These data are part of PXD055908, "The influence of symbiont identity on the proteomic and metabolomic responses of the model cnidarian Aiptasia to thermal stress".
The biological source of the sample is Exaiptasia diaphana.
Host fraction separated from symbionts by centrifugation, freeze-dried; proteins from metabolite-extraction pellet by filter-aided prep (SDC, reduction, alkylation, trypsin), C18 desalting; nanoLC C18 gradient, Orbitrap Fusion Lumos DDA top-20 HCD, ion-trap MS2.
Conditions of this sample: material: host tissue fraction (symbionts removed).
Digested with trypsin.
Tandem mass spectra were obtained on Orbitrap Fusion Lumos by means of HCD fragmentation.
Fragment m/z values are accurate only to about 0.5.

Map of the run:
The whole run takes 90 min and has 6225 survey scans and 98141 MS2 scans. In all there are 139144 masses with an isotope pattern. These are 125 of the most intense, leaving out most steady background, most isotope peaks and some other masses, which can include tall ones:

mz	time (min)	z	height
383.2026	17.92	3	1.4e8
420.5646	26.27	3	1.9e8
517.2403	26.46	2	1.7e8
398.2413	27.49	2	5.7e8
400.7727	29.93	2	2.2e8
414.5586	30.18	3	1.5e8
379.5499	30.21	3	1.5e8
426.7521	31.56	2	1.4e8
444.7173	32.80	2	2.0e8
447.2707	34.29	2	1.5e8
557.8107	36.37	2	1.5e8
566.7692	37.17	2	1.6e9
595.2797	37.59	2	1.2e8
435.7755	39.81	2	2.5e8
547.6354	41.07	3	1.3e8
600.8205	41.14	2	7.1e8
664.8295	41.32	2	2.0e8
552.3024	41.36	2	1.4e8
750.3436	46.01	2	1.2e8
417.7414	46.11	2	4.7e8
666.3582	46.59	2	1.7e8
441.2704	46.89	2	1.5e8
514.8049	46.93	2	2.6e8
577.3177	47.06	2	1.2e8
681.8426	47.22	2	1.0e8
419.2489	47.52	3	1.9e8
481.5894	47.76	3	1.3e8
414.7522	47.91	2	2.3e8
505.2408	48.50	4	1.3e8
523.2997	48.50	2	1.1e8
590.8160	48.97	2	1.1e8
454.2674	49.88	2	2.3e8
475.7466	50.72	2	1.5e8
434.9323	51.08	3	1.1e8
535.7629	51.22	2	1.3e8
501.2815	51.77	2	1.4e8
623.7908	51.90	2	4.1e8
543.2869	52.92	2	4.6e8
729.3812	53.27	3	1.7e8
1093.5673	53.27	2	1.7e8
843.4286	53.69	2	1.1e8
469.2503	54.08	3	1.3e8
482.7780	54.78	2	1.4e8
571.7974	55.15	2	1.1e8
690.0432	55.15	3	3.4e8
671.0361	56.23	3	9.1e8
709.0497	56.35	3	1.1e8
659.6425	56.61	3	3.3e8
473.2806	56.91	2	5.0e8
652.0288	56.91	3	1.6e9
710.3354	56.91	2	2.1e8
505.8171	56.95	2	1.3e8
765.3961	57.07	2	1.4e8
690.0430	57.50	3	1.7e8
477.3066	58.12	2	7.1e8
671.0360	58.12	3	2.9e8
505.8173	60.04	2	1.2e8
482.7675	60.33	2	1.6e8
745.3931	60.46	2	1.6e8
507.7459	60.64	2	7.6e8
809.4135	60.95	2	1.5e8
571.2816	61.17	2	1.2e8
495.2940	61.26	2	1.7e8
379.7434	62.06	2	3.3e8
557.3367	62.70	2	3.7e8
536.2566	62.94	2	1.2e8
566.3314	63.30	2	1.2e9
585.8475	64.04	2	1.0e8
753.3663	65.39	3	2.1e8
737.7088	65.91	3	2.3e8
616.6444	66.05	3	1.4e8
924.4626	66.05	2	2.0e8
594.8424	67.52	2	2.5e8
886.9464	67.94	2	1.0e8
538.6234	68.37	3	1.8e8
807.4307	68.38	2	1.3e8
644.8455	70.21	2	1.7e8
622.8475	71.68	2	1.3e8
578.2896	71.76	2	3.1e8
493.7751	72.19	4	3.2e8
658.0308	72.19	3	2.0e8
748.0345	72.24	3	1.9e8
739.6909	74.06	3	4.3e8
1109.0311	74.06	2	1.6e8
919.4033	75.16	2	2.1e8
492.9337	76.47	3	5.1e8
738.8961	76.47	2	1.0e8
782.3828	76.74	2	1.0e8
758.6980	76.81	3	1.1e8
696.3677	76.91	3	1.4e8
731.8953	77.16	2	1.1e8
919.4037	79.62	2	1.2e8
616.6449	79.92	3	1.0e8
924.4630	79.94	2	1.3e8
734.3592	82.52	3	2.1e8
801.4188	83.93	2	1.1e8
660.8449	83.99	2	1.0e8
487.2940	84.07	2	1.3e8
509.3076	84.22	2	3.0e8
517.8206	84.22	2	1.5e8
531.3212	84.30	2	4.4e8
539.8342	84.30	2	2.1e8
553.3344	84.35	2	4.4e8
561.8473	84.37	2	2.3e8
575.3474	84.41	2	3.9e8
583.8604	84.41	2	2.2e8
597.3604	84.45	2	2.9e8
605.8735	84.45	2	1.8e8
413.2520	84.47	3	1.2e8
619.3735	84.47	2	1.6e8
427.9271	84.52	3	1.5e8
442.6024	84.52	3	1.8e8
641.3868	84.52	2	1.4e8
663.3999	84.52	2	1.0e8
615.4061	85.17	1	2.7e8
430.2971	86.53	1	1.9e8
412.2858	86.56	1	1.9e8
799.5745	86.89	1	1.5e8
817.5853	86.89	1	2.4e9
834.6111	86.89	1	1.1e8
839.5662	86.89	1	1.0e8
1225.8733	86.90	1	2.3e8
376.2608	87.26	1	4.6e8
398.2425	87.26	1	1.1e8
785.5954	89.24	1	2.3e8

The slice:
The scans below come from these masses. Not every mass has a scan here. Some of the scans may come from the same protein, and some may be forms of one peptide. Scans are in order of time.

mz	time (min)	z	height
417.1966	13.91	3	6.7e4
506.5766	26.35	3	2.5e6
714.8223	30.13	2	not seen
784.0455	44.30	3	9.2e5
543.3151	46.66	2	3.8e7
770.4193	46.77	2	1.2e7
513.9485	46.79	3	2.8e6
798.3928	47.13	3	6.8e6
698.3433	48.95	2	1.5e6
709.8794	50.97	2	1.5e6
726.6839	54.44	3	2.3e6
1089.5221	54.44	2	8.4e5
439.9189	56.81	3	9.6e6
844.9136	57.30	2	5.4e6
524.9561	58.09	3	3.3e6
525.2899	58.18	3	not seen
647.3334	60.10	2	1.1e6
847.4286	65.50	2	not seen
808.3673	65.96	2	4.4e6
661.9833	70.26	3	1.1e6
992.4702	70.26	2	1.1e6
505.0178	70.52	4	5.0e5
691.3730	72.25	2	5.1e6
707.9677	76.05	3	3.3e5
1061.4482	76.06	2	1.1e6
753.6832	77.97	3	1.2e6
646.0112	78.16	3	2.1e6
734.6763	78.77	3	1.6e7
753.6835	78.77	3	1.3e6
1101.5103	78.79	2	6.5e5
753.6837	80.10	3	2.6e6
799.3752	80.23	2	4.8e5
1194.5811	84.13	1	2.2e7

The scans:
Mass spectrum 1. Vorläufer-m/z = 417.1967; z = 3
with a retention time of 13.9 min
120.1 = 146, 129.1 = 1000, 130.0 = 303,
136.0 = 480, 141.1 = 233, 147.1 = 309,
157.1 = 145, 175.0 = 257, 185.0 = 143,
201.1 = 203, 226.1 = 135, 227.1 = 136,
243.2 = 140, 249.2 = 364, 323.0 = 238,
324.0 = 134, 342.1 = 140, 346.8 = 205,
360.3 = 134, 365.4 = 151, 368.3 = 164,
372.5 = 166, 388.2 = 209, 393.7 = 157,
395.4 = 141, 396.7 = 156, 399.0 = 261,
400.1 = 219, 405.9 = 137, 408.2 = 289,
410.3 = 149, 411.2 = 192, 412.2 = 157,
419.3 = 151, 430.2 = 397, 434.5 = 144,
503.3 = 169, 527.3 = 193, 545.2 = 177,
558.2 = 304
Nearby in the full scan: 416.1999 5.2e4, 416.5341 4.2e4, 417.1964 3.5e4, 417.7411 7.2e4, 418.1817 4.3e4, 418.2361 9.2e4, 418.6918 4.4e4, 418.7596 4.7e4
Top candidate: not identified

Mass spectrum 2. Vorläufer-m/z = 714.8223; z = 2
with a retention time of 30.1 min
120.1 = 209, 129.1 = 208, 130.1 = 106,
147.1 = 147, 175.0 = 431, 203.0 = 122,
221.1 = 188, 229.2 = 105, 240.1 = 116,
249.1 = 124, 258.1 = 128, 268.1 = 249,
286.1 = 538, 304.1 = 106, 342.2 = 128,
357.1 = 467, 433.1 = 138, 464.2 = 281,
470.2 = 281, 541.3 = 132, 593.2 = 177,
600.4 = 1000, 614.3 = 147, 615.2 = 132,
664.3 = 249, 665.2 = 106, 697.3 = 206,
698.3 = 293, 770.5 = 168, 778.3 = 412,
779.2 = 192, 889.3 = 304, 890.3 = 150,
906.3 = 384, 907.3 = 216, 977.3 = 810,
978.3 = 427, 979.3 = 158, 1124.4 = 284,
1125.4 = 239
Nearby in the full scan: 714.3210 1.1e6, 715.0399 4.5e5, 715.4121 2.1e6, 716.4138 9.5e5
Top candidate: DSTFAQNAESTEK picked at isotope +1 (0.99)
Protein: Aminotransferase class I/classII large domain-containing protein (A0A913YP89)
Fragment ions: y9 (977.3), b3-H2O (286.1), a2 (175.0), y9 isotope (978.3), y7 (778.3), y8 (906.3), y8-NH3 (889.3), y10 (1124.4), y4 (464.2), y6 (664.3), y10 isotope (1125.4), y8 isotope (907.3), imm. F (120.1), y1-H2O (129.1), y7 isotope (779.2), y5 (593.2), y8-NH3 isotope (890.3), y1 (147.1), b4-H2O (433.1), y2-H2O (258.1), b2 (203.0), b3 (304.1), y6 isotope (665.2)

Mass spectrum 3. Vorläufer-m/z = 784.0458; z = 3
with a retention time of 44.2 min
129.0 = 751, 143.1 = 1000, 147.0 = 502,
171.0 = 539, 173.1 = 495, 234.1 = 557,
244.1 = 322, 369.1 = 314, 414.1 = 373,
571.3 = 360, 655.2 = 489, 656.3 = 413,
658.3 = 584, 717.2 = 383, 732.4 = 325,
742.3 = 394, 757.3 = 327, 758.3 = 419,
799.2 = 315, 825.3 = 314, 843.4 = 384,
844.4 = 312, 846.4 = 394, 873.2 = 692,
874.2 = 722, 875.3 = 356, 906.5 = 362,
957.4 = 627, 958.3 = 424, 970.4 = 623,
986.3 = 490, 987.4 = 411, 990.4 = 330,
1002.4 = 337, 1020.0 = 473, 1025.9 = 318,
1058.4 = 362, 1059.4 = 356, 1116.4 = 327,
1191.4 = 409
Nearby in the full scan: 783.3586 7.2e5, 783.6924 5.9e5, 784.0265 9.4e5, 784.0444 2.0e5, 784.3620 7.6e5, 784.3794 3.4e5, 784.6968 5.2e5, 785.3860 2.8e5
Top candidate: SLGRPFPSDTTSDEQQQEISK (0.99)
Protein: non-specific serine/threonine protein kinase (A0A913YF68)
Fragment ions: y1-H2O (129.0), b16++ (874.2), b9 (957.4), b6 (658.3), y2 (234.1), y1 (147.0), a2 (173.1), b9 isotope (958.3), y10 (1191.4), b4 (414.1), b10 (1058.4), b18++ (1002.4), y6 (732.4)

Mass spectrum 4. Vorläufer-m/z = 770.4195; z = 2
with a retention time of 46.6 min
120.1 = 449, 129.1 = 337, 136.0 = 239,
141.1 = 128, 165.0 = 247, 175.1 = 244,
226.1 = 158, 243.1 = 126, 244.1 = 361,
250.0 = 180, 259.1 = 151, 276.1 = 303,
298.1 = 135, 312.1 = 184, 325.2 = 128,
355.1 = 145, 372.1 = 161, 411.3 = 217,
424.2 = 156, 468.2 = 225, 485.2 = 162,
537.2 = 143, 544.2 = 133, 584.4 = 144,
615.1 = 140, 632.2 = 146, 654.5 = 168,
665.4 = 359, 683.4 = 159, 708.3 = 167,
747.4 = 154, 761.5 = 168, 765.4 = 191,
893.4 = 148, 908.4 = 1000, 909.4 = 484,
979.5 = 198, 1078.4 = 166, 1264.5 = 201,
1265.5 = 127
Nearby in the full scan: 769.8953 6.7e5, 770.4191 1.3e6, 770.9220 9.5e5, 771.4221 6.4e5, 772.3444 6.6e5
Top candidate: FQGNNAPGAVVLQPK (0.99)
Protein: Metalloendopeptidase (A0A913XBP9)
Fragment ions: y9 (908.4), y9 isotope (909.4), y2 (244.1), y6-H2O (665.4), y1-H2O (129.1), b2 (276.1), y4-NH3 (468.2), y13 (1264.5), y10 (979.5), precursor-H2O++ (761.5), y4 (485.2), y3 (372.1), y6 (683.4), y2-H2O (226.1), b2-NH3 (259.1), b6 (632.2), y3-NH3 (355.1), y5 (584.4), b6-NH3 (615.1), b5-NH3 (544.2), y13 isotope (1265.5)

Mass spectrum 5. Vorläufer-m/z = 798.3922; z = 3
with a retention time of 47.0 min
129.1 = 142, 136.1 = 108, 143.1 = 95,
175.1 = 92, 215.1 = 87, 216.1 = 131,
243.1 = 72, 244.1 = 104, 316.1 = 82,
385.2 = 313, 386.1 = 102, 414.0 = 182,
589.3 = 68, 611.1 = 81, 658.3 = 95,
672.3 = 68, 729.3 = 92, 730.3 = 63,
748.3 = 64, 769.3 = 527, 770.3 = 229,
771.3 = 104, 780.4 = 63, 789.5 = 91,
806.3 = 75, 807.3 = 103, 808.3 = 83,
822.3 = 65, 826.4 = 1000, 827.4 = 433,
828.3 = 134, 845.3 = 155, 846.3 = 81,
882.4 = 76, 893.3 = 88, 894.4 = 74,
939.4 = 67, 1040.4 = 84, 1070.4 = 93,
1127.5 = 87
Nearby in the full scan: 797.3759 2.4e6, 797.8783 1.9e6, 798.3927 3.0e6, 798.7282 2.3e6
Top candidate: unidentified

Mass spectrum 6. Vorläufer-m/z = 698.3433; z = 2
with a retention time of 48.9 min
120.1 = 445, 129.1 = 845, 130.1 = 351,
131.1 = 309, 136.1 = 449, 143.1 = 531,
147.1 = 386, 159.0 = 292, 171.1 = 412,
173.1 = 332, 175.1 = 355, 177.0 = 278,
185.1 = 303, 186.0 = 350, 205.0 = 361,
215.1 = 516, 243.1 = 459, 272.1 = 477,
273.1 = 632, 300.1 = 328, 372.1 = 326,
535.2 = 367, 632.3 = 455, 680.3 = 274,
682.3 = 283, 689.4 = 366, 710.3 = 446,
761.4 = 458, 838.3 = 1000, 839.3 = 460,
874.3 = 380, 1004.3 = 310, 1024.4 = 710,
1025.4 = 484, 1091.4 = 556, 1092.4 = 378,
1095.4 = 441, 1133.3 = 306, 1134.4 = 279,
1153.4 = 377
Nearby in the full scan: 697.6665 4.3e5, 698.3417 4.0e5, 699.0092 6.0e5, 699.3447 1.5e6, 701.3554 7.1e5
Top candidate: LEESVQAFETSR (0.99)
Protein: Sorbitol dehydrogenase (A0A913WXF1)
Fragment ions: y7 (838.3), y9 (1024.4), a2 (215.1), y9 isotope (1025.4), y7 isotope (839.3), b2 (243.1), y6 (710.3), imm. F (120.1), y10 (1153.4), precursor-H2O++ (689.4), y1 (175.1), b3 (372.1)

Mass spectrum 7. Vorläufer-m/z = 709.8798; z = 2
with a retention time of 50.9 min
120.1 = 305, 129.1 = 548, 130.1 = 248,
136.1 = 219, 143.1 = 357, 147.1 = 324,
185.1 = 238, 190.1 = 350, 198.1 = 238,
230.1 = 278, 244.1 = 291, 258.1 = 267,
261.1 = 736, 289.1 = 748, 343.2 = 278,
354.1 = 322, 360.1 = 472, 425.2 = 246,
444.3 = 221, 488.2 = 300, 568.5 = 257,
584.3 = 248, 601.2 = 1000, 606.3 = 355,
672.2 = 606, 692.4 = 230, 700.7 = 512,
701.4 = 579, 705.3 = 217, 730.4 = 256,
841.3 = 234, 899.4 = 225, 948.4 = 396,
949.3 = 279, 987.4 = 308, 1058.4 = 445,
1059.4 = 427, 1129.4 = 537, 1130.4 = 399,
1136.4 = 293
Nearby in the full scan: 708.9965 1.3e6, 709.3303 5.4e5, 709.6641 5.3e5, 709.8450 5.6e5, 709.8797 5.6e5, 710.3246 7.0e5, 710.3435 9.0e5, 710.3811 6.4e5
Top candidate: QTLQNEVTSLSAK (0.95)
Protein: non-specific serine/threonine protein kinase (A0A913YF68)
Fragment ions: y1-H2O (129.1), precursor-H2O++ (700.7), y9 (948.4), y6 (606.3), y1 (147.1), y9 isotope (949.3), b3 (343.2), b2 (230.1), y7 (705.3)

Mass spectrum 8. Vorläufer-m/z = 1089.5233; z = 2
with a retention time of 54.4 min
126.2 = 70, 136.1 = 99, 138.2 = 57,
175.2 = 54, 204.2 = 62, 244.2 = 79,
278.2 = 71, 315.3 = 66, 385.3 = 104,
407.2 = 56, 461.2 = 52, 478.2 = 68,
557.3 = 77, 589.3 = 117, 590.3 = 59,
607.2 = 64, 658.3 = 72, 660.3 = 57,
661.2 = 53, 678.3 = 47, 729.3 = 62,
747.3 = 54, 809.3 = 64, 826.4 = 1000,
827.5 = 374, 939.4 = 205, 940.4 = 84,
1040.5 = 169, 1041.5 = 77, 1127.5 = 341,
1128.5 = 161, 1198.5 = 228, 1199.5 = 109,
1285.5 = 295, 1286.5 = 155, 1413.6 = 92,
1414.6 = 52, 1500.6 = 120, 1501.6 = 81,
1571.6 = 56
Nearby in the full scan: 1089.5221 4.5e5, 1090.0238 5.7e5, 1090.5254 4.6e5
Top candidate: EAYNEASQSASTLPATD[+57.0215]PIR (0.90)
Protein: 14-3-3 domain-containing protein (A0A913XGI1)
Fragment ions: y7 (826.4), y7 isotope (827.5), y10 (1127.5), y12 (1285.5), y11 (1198.5), y8 (939.4), y9 (1040.5), y10 isotope (1128.5), y12 isotope (1286.5), y14 (1500.6), b5-H2O (589.3), y11 isotope (1199.5), y3 (385.3), imm. Y (136.1), y13 (1413.6), y8 isotope (940.4), y14 isotope (1501.6), y4 (557.3), y9 isotope (1041.5), y5 (658.3), b4 (478.2), y7-NH3 (809.3), b5 (607.2), y6 (729.3), b6-H2O (660.3), y15 (1571.6), b7-H2O (747.3), y1 (175.2), b4-NH3 (461.2), y13 isotope (1414.6), b6 (678.3)

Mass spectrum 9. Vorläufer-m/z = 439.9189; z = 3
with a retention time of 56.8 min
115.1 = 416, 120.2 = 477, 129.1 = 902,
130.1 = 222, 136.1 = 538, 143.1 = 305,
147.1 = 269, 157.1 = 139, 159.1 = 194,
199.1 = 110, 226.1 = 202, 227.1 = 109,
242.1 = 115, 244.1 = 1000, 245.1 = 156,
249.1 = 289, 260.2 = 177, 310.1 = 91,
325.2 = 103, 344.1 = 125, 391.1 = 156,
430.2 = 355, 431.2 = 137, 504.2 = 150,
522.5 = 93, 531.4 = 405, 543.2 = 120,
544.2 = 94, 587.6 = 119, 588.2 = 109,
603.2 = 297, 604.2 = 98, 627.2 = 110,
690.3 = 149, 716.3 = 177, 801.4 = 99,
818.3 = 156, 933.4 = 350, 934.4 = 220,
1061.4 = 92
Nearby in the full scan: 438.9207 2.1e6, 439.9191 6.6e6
Top candidate: AALKDQFLWPK picked at isotope +1 (0.99)
Protein: Metalloendopeptidase (A0A913XBP9)
Fragment ions: y2 (244.1), y1-H2O (129.1), imm. F (120.2), a2 (115.1), y8++ (531.4), y3 (430.2), y7 (933.4), b2 (143.1), y1 (147.1), y7 isotope (934.4), y2-H2O (226.1), imm. W (159.1), y6 (818.3), y5 (690.3), y3 isotope (431.2), y4 (543.2), b6 (627.2), y9++ (588.2), y6-NH3 (801.4), y8 (1061.4)

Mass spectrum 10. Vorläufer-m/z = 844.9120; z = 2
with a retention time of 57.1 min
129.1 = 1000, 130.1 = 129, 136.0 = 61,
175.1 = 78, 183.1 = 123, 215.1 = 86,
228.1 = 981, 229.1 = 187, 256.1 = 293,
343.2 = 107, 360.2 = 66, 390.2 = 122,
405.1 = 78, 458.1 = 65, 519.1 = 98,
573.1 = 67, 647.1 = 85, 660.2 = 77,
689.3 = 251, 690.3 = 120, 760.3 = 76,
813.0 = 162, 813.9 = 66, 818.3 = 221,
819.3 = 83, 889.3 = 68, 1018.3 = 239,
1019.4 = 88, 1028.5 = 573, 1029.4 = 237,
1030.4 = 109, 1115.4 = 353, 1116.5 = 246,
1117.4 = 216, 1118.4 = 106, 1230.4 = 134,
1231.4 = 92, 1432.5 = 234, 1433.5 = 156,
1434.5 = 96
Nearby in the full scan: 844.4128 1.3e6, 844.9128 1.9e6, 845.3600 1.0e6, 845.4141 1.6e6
Top candidate: ELNSQVEELTADANR (0.90)
Protein: non-specific serine/threonine protein kinase (A0A913YF68)
Fragment ions: y9 (1018.3), y3-NH3 (343.2), y9 isotope (1019.4), a2 (215.1), y6 (647.1), y1 (175.1), y7 (760.3), y8 (889.3), y3 (360.2), y4-NH3 (458.1)

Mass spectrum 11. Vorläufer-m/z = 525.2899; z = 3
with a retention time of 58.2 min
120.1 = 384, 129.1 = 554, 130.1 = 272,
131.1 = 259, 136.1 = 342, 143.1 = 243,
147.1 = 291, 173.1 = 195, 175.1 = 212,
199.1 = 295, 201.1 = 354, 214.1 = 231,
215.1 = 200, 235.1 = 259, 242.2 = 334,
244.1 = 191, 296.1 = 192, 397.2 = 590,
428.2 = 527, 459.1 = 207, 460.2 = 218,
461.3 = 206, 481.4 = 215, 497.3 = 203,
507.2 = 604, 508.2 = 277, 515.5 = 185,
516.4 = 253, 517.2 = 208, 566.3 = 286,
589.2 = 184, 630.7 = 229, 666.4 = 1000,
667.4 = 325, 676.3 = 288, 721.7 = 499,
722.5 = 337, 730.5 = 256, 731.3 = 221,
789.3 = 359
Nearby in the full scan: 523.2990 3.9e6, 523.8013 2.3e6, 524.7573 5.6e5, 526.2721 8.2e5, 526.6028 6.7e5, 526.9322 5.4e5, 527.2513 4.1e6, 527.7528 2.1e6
Top candidate: LQAEVDKLSEALEK picked at isotope +1 (0.99)
Protein: non-specific serine/threonine protein kinase (A0A913YF68)
Fragment ions: y12++ (666.4), y1-H2O (129.1), y7 (789.3), b2 (242.2), y1 (147.1), y6 (676.3), y10++ (566.3), y13++ (730.5), a2 (214.1), y11++ (630.7), y4 (460.2), y8++ (459.1), b3-NH3 (296.1), y5 (589.2)

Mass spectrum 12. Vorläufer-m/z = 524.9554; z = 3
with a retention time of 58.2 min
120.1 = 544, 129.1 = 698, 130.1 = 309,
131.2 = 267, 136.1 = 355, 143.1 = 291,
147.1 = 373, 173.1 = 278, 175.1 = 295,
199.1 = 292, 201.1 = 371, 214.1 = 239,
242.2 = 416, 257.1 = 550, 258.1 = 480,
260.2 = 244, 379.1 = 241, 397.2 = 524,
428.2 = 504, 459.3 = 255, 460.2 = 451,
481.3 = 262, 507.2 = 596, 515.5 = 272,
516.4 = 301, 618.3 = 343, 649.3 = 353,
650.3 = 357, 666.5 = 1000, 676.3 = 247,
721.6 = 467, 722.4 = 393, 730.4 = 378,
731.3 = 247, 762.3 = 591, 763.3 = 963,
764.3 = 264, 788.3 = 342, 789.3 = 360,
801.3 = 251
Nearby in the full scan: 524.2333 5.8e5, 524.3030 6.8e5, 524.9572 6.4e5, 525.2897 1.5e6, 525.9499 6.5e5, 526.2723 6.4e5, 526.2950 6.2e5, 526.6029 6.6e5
Top candidate: LQAEVDKLSEALEK (0.99)
Protein: non-specific serine/threonine protein kinase (A0A913YF68)
Fragment ions: y12++ (666.5), y1-H2O (129.1), y4 (460.2), b2 (242.2), y13++ (730.4), y1 (147.1), y7 (789.3), b12++ (649.3), y8++ (459.3), y6 (676.3), a2 (214.1)

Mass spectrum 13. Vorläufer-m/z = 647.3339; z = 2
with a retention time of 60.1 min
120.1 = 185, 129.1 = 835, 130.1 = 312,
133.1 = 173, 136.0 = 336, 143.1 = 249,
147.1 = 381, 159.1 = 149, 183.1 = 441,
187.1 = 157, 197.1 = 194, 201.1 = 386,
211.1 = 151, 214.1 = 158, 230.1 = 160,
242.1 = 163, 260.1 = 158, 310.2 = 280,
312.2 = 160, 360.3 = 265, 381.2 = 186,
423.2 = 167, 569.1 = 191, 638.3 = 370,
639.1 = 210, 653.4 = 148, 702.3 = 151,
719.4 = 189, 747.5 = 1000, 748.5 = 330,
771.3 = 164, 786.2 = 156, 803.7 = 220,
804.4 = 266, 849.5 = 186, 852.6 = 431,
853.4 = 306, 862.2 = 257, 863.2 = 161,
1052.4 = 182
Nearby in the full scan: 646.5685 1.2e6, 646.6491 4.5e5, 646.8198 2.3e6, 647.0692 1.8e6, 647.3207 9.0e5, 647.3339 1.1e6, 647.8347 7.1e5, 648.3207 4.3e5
Top candidate: QLEEEIEYLK (0.90)
Protein: non-specific serine/threonine protein kinase (A0A913YF68)
Fragment ions: y1-H2O (129.1), y1 (147.1), precursor-H2O++ (638.3), imm. Y (136.0), y8 (1052.4), y3 (423.2), b2 (242.1), a2 (214.1), y2 (260.1)

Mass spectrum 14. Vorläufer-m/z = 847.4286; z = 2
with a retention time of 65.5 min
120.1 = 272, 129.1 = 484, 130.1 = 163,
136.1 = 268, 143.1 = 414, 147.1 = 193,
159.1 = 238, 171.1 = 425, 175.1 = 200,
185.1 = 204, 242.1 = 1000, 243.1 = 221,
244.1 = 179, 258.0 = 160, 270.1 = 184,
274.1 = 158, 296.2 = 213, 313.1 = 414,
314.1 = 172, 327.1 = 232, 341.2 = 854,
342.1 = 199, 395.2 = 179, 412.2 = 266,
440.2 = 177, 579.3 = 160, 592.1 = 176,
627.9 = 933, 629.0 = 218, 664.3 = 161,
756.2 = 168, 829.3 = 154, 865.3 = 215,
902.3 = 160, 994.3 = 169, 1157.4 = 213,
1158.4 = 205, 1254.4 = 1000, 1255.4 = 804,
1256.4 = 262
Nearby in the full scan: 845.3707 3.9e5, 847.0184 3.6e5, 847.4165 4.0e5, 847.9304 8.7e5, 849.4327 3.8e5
Top candidate: GIAVVPPSAFYSDENK (0.99)
Protein: Aminotransferase class I/classII large domain-containing protein (A0A913YP89)
Fragment ions: b3 (242.1), y11 (1254.4), y11++ (627.9), b4 (341.2), y11 isotope (1255.4), y1-H2O (129.1), b2 (171.1), a4 (313.1), a2 (143.1), imm. F (120.1), imm. Y (136.1), a5 (412.2), y10 (1157.4), y1 (147.1), b5 (440.2), y5 (592.1), y7 (902.3), y10++ (579.3)

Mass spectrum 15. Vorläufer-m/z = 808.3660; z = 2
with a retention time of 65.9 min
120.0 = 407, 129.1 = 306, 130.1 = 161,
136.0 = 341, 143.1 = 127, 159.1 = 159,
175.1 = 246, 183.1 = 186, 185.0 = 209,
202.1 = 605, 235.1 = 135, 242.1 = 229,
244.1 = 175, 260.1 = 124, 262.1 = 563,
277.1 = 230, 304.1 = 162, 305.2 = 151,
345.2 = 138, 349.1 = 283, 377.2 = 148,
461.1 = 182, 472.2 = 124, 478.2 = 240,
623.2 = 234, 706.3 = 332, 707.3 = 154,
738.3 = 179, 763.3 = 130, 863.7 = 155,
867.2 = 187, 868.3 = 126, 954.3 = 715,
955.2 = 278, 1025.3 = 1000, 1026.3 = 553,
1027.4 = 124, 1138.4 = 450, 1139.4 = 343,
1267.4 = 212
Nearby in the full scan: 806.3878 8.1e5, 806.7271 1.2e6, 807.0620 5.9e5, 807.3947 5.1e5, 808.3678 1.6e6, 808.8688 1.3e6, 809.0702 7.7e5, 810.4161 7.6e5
Top candidate: SNFEIASEDFVDSR (0.99)
Protein: Metalloendopeptidase (A0A913XBP9)
Fragment ions: y9 (1025.3), y8 (954.3), b2 (202.1), y2 (262.1), y9 isotope (1026.3), y10 (1138.4), imm. F (120.0), y10 isotope (1139.4), b3 (349.1), y8 isotope (955.2), y1 (175.1), b4 (478.2), y5 (623.2), y11 (1267.4), b2-NH3 (185.0), y7 (867.2), b4-NH3 (461.1), y6 (738.3), y2-H2O (244.1), y3 (377.2), y7 isotope (868.3)

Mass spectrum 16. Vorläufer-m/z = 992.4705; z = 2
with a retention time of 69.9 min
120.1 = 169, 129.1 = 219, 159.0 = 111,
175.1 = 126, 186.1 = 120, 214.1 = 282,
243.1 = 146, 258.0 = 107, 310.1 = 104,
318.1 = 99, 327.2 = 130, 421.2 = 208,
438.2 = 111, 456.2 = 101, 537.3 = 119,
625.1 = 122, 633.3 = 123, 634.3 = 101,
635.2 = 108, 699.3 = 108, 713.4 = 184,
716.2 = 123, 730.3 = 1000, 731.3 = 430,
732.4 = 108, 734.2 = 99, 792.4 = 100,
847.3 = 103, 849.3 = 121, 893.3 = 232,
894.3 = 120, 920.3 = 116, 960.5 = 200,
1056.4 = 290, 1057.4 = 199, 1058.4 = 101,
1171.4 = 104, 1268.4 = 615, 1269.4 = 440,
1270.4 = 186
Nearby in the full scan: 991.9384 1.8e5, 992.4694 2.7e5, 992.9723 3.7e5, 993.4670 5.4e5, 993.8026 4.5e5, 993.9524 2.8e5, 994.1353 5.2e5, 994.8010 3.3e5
Top candidate: VNLGQGM[+15.9949]PDYYPPDFVR (0.99)
Protein: Aminotransferase class I/classII large domain-containing protein (A0A913YP89)
Fragment ions: y6 (730.3), y10 (1268.4), y10 isotope (1269.4), y6 isotope (731.3), y8 (1056.4), b2 (214.1), y7 (893.3), y3 (421.2), y8 isotope (1057.4), y6-NH3 (713.4), imm. F (120.1), b3 (327.2), y1 (175.1), y5 (633.3), b7 (716.2), a2 (186.1), y7 isotope (894.3), y10++ (635.2), b7-NH3 (699.3), b3-NH3 (310.1), y9 (1171.4)

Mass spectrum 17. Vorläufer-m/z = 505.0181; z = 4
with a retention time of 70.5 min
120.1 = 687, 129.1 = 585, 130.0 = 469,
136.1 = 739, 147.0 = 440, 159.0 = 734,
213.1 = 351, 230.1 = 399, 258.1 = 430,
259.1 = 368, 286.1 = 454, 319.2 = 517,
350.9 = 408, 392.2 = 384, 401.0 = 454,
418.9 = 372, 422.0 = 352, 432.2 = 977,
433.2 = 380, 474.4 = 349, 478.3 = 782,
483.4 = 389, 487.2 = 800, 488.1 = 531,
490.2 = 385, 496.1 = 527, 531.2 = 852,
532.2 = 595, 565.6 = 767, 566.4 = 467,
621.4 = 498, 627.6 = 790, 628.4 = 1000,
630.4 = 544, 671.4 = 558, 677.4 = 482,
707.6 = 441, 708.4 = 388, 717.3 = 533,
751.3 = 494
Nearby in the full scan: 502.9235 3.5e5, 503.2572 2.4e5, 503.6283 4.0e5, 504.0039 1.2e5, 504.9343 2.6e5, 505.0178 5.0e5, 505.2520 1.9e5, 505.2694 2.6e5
Top candidate: EKEEELESALQKLDSLR (0.95)
Protein: non-specific serine/threonine protein kinase (A0A913YF68)
Fragment ions: y11++ (630.4), b2 (258.1), a2 (230.1), y4 (490.2)

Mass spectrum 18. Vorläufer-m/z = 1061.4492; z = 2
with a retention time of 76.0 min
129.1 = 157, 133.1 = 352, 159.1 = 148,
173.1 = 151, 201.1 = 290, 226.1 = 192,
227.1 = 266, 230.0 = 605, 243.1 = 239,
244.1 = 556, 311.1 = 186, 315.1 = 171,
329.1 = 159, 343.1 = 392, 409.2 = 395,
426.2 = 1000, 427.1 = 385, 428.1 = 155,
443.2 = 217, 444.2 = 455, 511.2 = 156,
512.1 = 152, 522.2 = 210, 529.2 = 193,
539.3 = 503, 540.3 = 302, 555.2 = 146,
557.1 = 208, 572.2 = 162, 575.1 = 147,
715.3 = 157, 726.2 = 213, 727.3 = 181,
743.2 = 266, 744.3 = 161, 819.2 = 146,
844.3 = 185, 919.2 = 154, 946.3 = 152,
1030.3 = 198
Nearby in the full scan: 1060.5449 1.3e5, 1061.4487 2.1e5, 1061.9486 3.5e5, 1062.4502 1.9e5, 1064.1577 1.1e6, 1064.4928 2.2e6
Top candidate: DNLTLWTSGDDAEENQAEN (0.90)
Protein: 14-3-3 domain-containing protein (A0A913XGI1)
Fragment ions: b4-H2O (426.2), b2 (230.0), y2-H2O (244.1), b5-H2O (539.3), b4 (444.2), b3 (343.1), b4-H2O isotope (427.1), y1 (133.1), b6 (743.2), y4-H2O (443.2), b6-NH3 (726.2), b5 or y5-H2O (557.1), a5 (529.2), b7 (844.3), a3 or y3-H2O (315.1), b6 isotope (744.3), a6 (715.3), imm. W (159.1), y5 (575.1)

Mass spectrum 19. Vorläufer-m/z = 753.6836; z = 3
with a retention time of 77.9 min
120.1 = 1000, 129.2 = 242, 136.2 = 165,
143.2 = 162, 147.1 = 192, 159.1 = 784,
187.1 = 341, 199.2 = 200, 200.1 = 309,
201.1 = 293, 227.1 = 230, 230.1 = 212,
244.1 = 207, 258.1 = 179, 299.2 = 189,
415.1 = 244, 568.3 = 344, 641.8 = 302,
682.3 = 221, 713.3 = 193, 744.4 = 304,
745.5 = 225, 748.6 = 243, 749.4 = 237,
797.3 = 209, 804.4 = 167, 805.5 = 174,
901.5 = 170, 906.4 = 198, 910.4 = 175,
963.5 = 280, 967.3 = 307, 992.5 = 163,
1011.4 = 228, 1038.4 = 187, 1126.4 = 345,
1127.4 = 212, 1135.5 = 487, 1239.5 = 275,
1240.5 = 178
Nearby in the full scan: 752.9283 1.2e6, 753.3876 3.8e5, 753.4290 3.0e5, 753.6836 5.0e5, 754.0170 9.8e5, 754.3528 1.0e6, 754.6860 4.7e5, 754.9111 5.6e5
Top candidate: DAFDNSIAE[+57.0215]LDTLDEDKYK (0.85)
Protein: 14-3-3 domain-containing protein (A0A913XGI1)
Fragment ions: imm. F (120.1), a2 (159.1), y9 (1126.4), b2 (187.1), y16++ (963.5), y10 (1239.5), y12++ (748.6), y8 (1011.4), y5 (682.3), y9 isotope (1127.4), y6 (797.3), y15++ (906.4), y11++ (713.3), y1 (147.1), y10 isotope (1240.5), y7 (910.4), y13++ (805.5), imm. Y (136.2)

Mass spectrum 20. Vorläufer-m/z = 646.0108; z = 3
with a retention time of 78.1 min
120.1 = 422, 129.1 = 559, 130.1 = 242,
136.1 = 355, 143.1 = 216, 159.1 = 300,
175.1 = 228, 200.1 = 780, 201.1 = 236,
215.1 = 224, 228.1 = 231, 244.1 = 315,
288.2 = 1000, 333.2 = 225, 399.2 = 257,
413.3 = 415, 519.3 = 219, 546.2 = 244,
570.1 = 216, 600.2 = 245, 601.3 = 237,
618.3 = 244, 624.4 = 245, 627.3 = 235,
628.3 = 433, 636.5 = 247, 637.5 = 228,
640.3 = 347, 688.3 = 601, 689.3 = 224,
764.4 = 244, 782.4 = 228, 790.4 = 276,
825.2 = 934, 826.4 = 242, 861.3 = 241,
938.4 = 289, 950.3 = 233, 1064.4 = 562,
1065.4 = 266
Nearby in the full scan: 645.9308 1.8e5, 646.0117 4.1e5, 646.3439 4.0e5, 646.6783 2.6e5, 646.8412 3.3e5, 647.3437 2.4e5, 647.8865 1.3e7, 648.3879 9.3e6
Top candidate: [+42.0106]-ADKENLSVVLHGIDDLR (0.98)
Protein: Sorbitol dehydrogenase (A0A913WXF1)
Fragment ions: y2 (288.2), y7 (825.2), y6 (688.3), y7++ (413.3), precursor-H2O+++ (640.3), y8 (938.4), y14++ (790.4), b5 (600.2), y7 isotope (826.4), y1 (175.1), y6 isotope (689.3), y9++ (519.3), y15+++ (570.1)

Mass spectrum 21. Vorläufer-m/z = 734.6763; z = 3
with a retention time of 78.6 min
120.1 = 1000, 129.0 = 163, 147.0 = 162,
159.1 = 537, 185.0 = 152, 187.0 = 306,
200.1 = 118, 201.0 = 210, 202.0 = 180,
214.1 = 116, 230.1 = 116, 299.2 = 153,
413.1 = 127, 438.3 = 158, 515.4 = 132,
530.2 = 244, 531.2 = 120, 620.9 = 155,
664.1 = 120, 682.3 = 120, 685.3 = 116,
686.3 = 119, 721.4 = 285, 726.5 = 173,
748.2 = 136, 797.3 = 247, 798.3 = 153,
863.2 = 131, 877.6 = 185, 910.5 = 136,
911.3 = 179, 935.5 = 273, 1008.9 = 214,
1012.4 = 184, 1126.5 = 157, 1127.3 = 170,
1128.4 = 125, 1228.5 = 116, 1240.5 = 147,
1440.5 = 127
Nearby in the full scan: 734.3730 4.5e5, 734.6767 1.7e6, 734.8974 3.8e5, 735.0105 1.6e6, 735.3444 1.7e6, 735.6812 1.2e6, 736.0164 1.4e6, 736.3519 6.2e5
Compared with scan 19, this peptide measures about 57.02 Da lighter. The peaks in common include scan 19's b2, y1, y5, y6, y7 and y9. Shifted by that mass, divided by the ion's charge: that scan's y11++ to 685.3, y15++ to 877.6.
Top candidate: DAFDNSIAELDTLDEDKYK (0.99)
Protein: 14-3-3 domain-containing protein (A0A913XGI1)
Fragment ions: imm. F (120.1), a2 (159.1), b2 (187.0), y6 (797.3), b10-H2O++ or b10-NH3++ (530.2), y17++ (1008.9), y15++ (877.6), y1-H2O (129.0), y1 (147.0), y3 (438.3), y9 (1126.5), y6 isotope (798.3), y7 (910.5), y5 (682.3), y11++ (685.3)

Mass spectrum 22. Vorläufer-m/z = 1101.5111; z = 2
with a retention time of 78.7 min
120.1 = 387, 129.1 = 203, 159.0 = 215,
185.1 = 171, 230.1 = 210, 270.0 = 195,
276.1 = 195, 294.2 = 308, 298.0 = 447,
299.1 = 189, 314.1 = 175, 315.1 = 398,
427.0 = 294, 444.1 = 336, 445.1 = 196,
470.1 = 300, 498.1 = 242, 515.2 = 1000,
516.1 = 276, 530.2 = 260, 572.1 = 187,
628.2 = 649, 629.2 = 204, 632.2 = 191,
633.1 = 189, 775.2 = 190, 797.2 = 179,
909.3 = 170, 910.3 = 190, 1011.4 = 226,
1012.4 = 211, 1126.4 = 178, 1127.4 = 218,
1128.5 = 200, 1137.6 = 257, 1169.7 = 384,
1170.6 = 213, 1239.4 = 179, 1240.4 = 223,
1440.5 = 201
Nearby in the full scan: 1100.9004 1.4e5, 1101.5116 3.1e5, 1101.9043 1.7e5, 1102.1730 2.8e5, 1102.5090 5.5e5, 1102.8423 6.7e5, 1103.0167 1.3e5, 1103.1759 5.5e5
Same neutral mass as scan 21, at another charge and at about the same time. Shared peaks include that scan's y6, y7 and y9.
Top candidate: DAFDNSIAELDTLDEDKYK (0.90)
Protein: 14-3-3 domain-containing protein (A0A913XGI1)
Fragment ions: imm. F (120.1), y8 (1011.4), a2 (159.0), y1-H2O (129.1), b6-H2O (632.2), y7 (910.3), y6 (797.2), y10 (1239.4), y9 (1126.4)

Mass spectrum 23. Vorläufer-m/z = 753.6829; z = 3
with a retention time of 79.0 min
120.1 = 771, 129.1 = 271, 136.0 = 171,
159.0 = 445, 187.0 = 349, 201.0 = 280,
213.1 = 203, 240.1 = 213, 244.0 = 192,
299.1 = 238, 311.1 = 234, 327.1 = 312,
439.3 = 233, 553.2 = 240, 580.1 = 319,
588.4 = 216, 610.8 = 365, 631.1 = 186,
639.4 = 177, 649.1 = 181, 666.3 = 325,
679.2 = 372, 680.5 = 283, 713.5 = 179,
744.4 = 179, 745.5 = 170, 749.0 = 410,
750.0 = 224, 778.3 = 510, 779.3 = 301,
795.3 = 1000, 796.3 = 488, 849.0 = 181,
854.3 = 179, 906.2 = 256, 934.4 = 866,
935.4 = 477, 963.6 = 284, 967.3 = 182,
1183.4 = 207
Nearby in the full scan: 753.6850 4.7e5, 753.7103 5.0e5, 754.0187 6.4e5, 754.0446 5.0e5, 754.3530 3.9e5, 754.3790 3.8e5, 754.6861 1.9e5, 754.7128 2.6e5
Top candidate: DAFDNSIAELDTLDE[+57.0215]DKYK (0.30) / DAFDNSIAELDTLD[+57.0215]EDKYK (0.30) / DAFDNSIAELDTLDED[+57.0215]KYK (0.05)
Protein: 14-3-3 domain-containing protein (A0A913XGI1), if the peptide is right
Fragment ions (best match): imm. F (120.1), a2 (159.0), y12++ (749.0), b2 (187.0), y16++ (963.6), y1-H2O (129.1), y15++ (906.2), y4 (553.2), y9 (1183.4), y7 (967.3), y10++ (649.1), y14++ (849.0), y6 (854.3), y11++ (713.5), imm. Y (136.0)

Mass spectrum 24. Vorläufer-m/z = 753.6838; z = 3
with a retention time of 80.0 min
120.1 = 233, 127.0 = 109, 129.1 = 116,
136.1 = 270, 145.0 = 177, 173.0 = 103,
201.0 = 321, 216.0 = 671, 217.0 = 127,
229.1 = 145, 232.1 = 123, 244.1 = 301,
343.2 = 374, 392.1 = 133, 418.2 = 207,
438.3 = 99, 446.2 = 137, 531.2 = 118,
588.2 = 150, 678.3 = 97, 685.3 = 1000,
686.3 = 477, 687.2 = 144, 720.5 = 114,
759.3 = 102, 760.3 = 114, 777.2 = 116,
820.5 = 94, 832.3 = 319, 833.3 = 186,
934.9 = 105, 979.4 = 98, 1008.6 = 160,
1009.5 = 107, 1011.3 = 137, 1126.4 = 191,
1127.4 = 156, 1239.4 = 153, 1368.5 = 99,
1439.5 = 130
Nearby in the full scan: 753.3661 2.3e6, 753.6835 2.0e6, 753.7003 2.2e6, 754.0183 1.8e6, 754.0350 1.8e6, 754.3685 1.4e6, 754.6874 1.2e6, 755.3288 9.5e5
Top candidate: [+57.0215]-DAFDNSIAELDTLDEDKYK (0.50) / D[+57.0215]AFDNSIAELDTLDEDKYK (0.40)
Protein: 14-3-3 domain-containing protein (A0A913XGI1)
Fragment ions (best match): y11++ (685.3), a2 (216.0), b2 (244.1), imm. Y (136.1), imm. F (120.1), y9 (1126.4), y17++ (1008.6), y9 isotope (1127.4), y10 (1239.4), b8++ (446.2), y8 (1011.3), y12 (1439.5), y13++ (777.2), y12++ (720.5), y16++ (934.9), b1 (173.0), y11 (1368.5), y14++ (820.5)

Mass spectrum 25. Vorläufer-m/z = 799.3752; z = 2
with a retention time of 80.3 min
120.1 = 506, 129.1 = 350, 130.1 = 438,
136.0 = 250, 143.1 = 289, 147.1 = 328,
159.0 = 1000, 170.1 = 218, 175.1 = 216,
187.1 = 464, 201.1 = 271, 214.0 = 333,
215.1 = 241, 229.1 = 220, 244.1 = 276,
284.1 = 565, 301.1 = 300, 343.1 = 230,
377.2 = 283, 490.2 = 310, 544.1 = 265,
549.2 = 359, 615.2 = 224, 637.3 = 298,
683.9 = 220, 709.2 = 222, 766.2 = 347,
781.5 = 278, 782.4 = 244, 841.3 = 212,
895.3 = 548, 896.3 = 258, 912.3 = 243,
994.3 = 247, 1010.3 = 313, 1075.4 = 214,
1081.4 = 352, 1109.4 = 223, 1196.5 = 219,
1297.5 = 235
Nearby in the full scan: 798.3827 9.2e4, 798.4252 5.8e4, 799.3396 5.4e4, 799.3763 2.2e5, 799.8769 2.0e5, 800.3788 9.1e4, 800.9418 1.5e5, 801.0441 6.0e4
Top candidate: WNTDSVEEFLTEK (0.99)
Protein: Selenoprotein F (A0A913X530)
Fragment ions: b2-NH3 (284.1), y7 (895.3), imm. F (120.1), y9 (1081.4), y1-H2O (129.1), y6 (766.2), y1 (147.1), y4 (490.2), b2 (301.1), y5 (637.3), y3 (377.2), y7 isotope (896.3), y8 (994.3), y11 (1297.5), y10 (1196.5)

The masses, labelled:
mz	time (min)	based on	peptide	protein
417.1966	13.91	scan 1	no label	-
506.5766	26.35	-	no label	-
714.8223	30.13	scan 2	DSTFAQNAESTEK picked at isotope +1	Aminotransferase class I/classII large domain-containing protein (A0A913YP89)
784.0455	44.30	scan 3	SLGRPFPSDTTSDEQQQEISK	non-specific serine/threonine protein kinase (A0A913YF68)
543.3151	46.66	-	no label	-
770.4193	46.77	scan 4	FQGNNAPGAVVLQPK	Metalloendopeptidase (A0A913XBP9)
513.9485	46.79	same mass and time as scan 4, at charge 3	FQGNNAPGAVVLQPK	Metalloendopeptidase (A0A913XBP9)
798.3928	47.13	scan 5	no label	-
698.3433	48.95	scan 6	LEESVQAFETSR	Sorbitol dehydrogenase (A0A913WXF1)
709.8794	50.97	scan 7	QTLQNEVTSLSAK	non-specific serine/threonine protein kinase (A0A913YF68)
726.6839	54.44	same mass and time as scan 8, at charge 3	EAYNEASQSASTLPATD[+57.0215]PIR	14-3-3 domain-containing protein (A0A913XGI1)
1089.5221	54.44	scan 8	EAYNEASQSASTLPATD[+57.0215]PIR	14-3-3 domain-containing protein (A0A913XGI1)
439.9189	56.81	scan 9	AALKDQFLWPK picked at isotope +1	Metalloendopeptidase (A0A913XBP9)
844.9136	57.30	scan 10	ELNSQVEELTADANR	non-specific serine/threonine protein kinase (A0A913YF68)
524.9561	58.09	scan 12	LQAEVDKLSEALEK	non-specific serine/threonine protein kinase (A0A913YF68)
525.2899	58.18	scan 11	LQAEVDKLSEALEK picked at isotope +1	non-specific serine/threonine protein kinase (A0A913YF68)
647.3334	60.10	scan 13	QLEEEIEYLK	non-specific serine/threonine protein kinase (A0A913YF68)
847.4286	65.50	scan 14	GIAVVPPSAFYSDENK	Aminotransferase class I/classII large domain-containing protein (A0A913YP89)
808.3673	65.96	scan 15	SNFEIASEDFVDSR	Metalloendopeptidase (A0A913XBP9)
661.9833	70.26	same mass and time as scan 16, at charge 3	VNLGQGM[+15.9949]PDYYPPDFVR	Aminotransferase class I/classII large domain-containing protein (A0A913YP89)
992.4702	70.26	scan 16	VNLGQGM[+15.9949]PDYYPPDFVR	Aminotransferase class I/classII large domain-containing protein (A0A913YP89)
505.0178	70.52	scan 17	EKEEELESALQKLDSLR	non-specific serine/threonine protein kinase (A0A913YF68)
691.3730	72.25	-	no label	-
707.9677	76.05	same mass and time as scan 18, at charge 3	DNLTLWTSGDDAEENQAEN	14-3-3 domain-containing protein (A0A913XGI1)
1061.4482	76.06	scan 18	DNLTLWTSGDDAEENQAEN	14-3-3 domain-containing protein (A0A913XGI1)
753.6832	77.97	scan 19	DAFDNSIAE[+57.0215]LDTLDEDKYK	14-3-3 domain-containing protein (A0A913XGI1)
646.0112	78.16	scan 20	[+42.0106]-ADKENLSVVLHGIDDLR	Sorbitol dehydrogenase (A0A913WXF1)
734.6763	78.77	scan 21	DAFDNSIAELDTLDEDKYK	14-3-3 domain-containing protein (A0A913XGI1)
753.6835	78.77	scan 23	DAFDNSIAELDTLDE[+57.0215]DKYK (only a guess)	14-3-3 domain-containing protein (A0A913XGI1), if the peptide is right
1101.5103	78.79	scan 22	DAFDNSIAELDTLDEDKYK	14-3-3 domain-containing protein (A0A913XGI1)
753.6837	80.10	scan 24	[+57.0215]-DAFDNSIAELDTLDEDKYK (site uncertain)	14-3-3 domain-containing protein (A0A913XGI1)
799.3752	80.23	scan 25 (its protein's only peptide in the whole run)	WNTDSVEEFLTEK	Selenoprotein F (A0A913X530) (rests on one peptide)
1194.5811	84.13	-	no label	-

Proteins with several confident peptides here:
- Scans 2, 14 and 16: 3 peptides of Aminotransferase class I/classII large domain-containing protein (A0A913YP89). These scans cover residues 85-101, 354-366 and 427-442 of its 476 residues.
- Scans 3, 7, 10, 11, 12, 13 and 17: 6 peptides of non-specific serine/threonine protein kinase (A0A913YF68). These scans cover residues 613-629, 783-797, 811-820, 825-845, 887-899 and 936-949 of its 1851 residues.
- Scans 4, 9 and 15: 3 peptides of Metalloendopeptidase (A0A913XBP9). These scans cover residues 53-63, 180-193 and 208-222 of its 284 residues.
- Scans 6 and 20: 2 peptides of Sorbitol dehydrogenase (A0A913WXF1). These scans cover residues 2-18 and 324-335 of its 350 residues.
- Scans 8, 18, 19, 21, 22 and 24: 3 peptides of 14-3-3 domain-containing protein (A0A913XGI1). These scans cover residues 151-170, 197-215 and 226-244 of its 244 residues. Scan 23 may belong here too.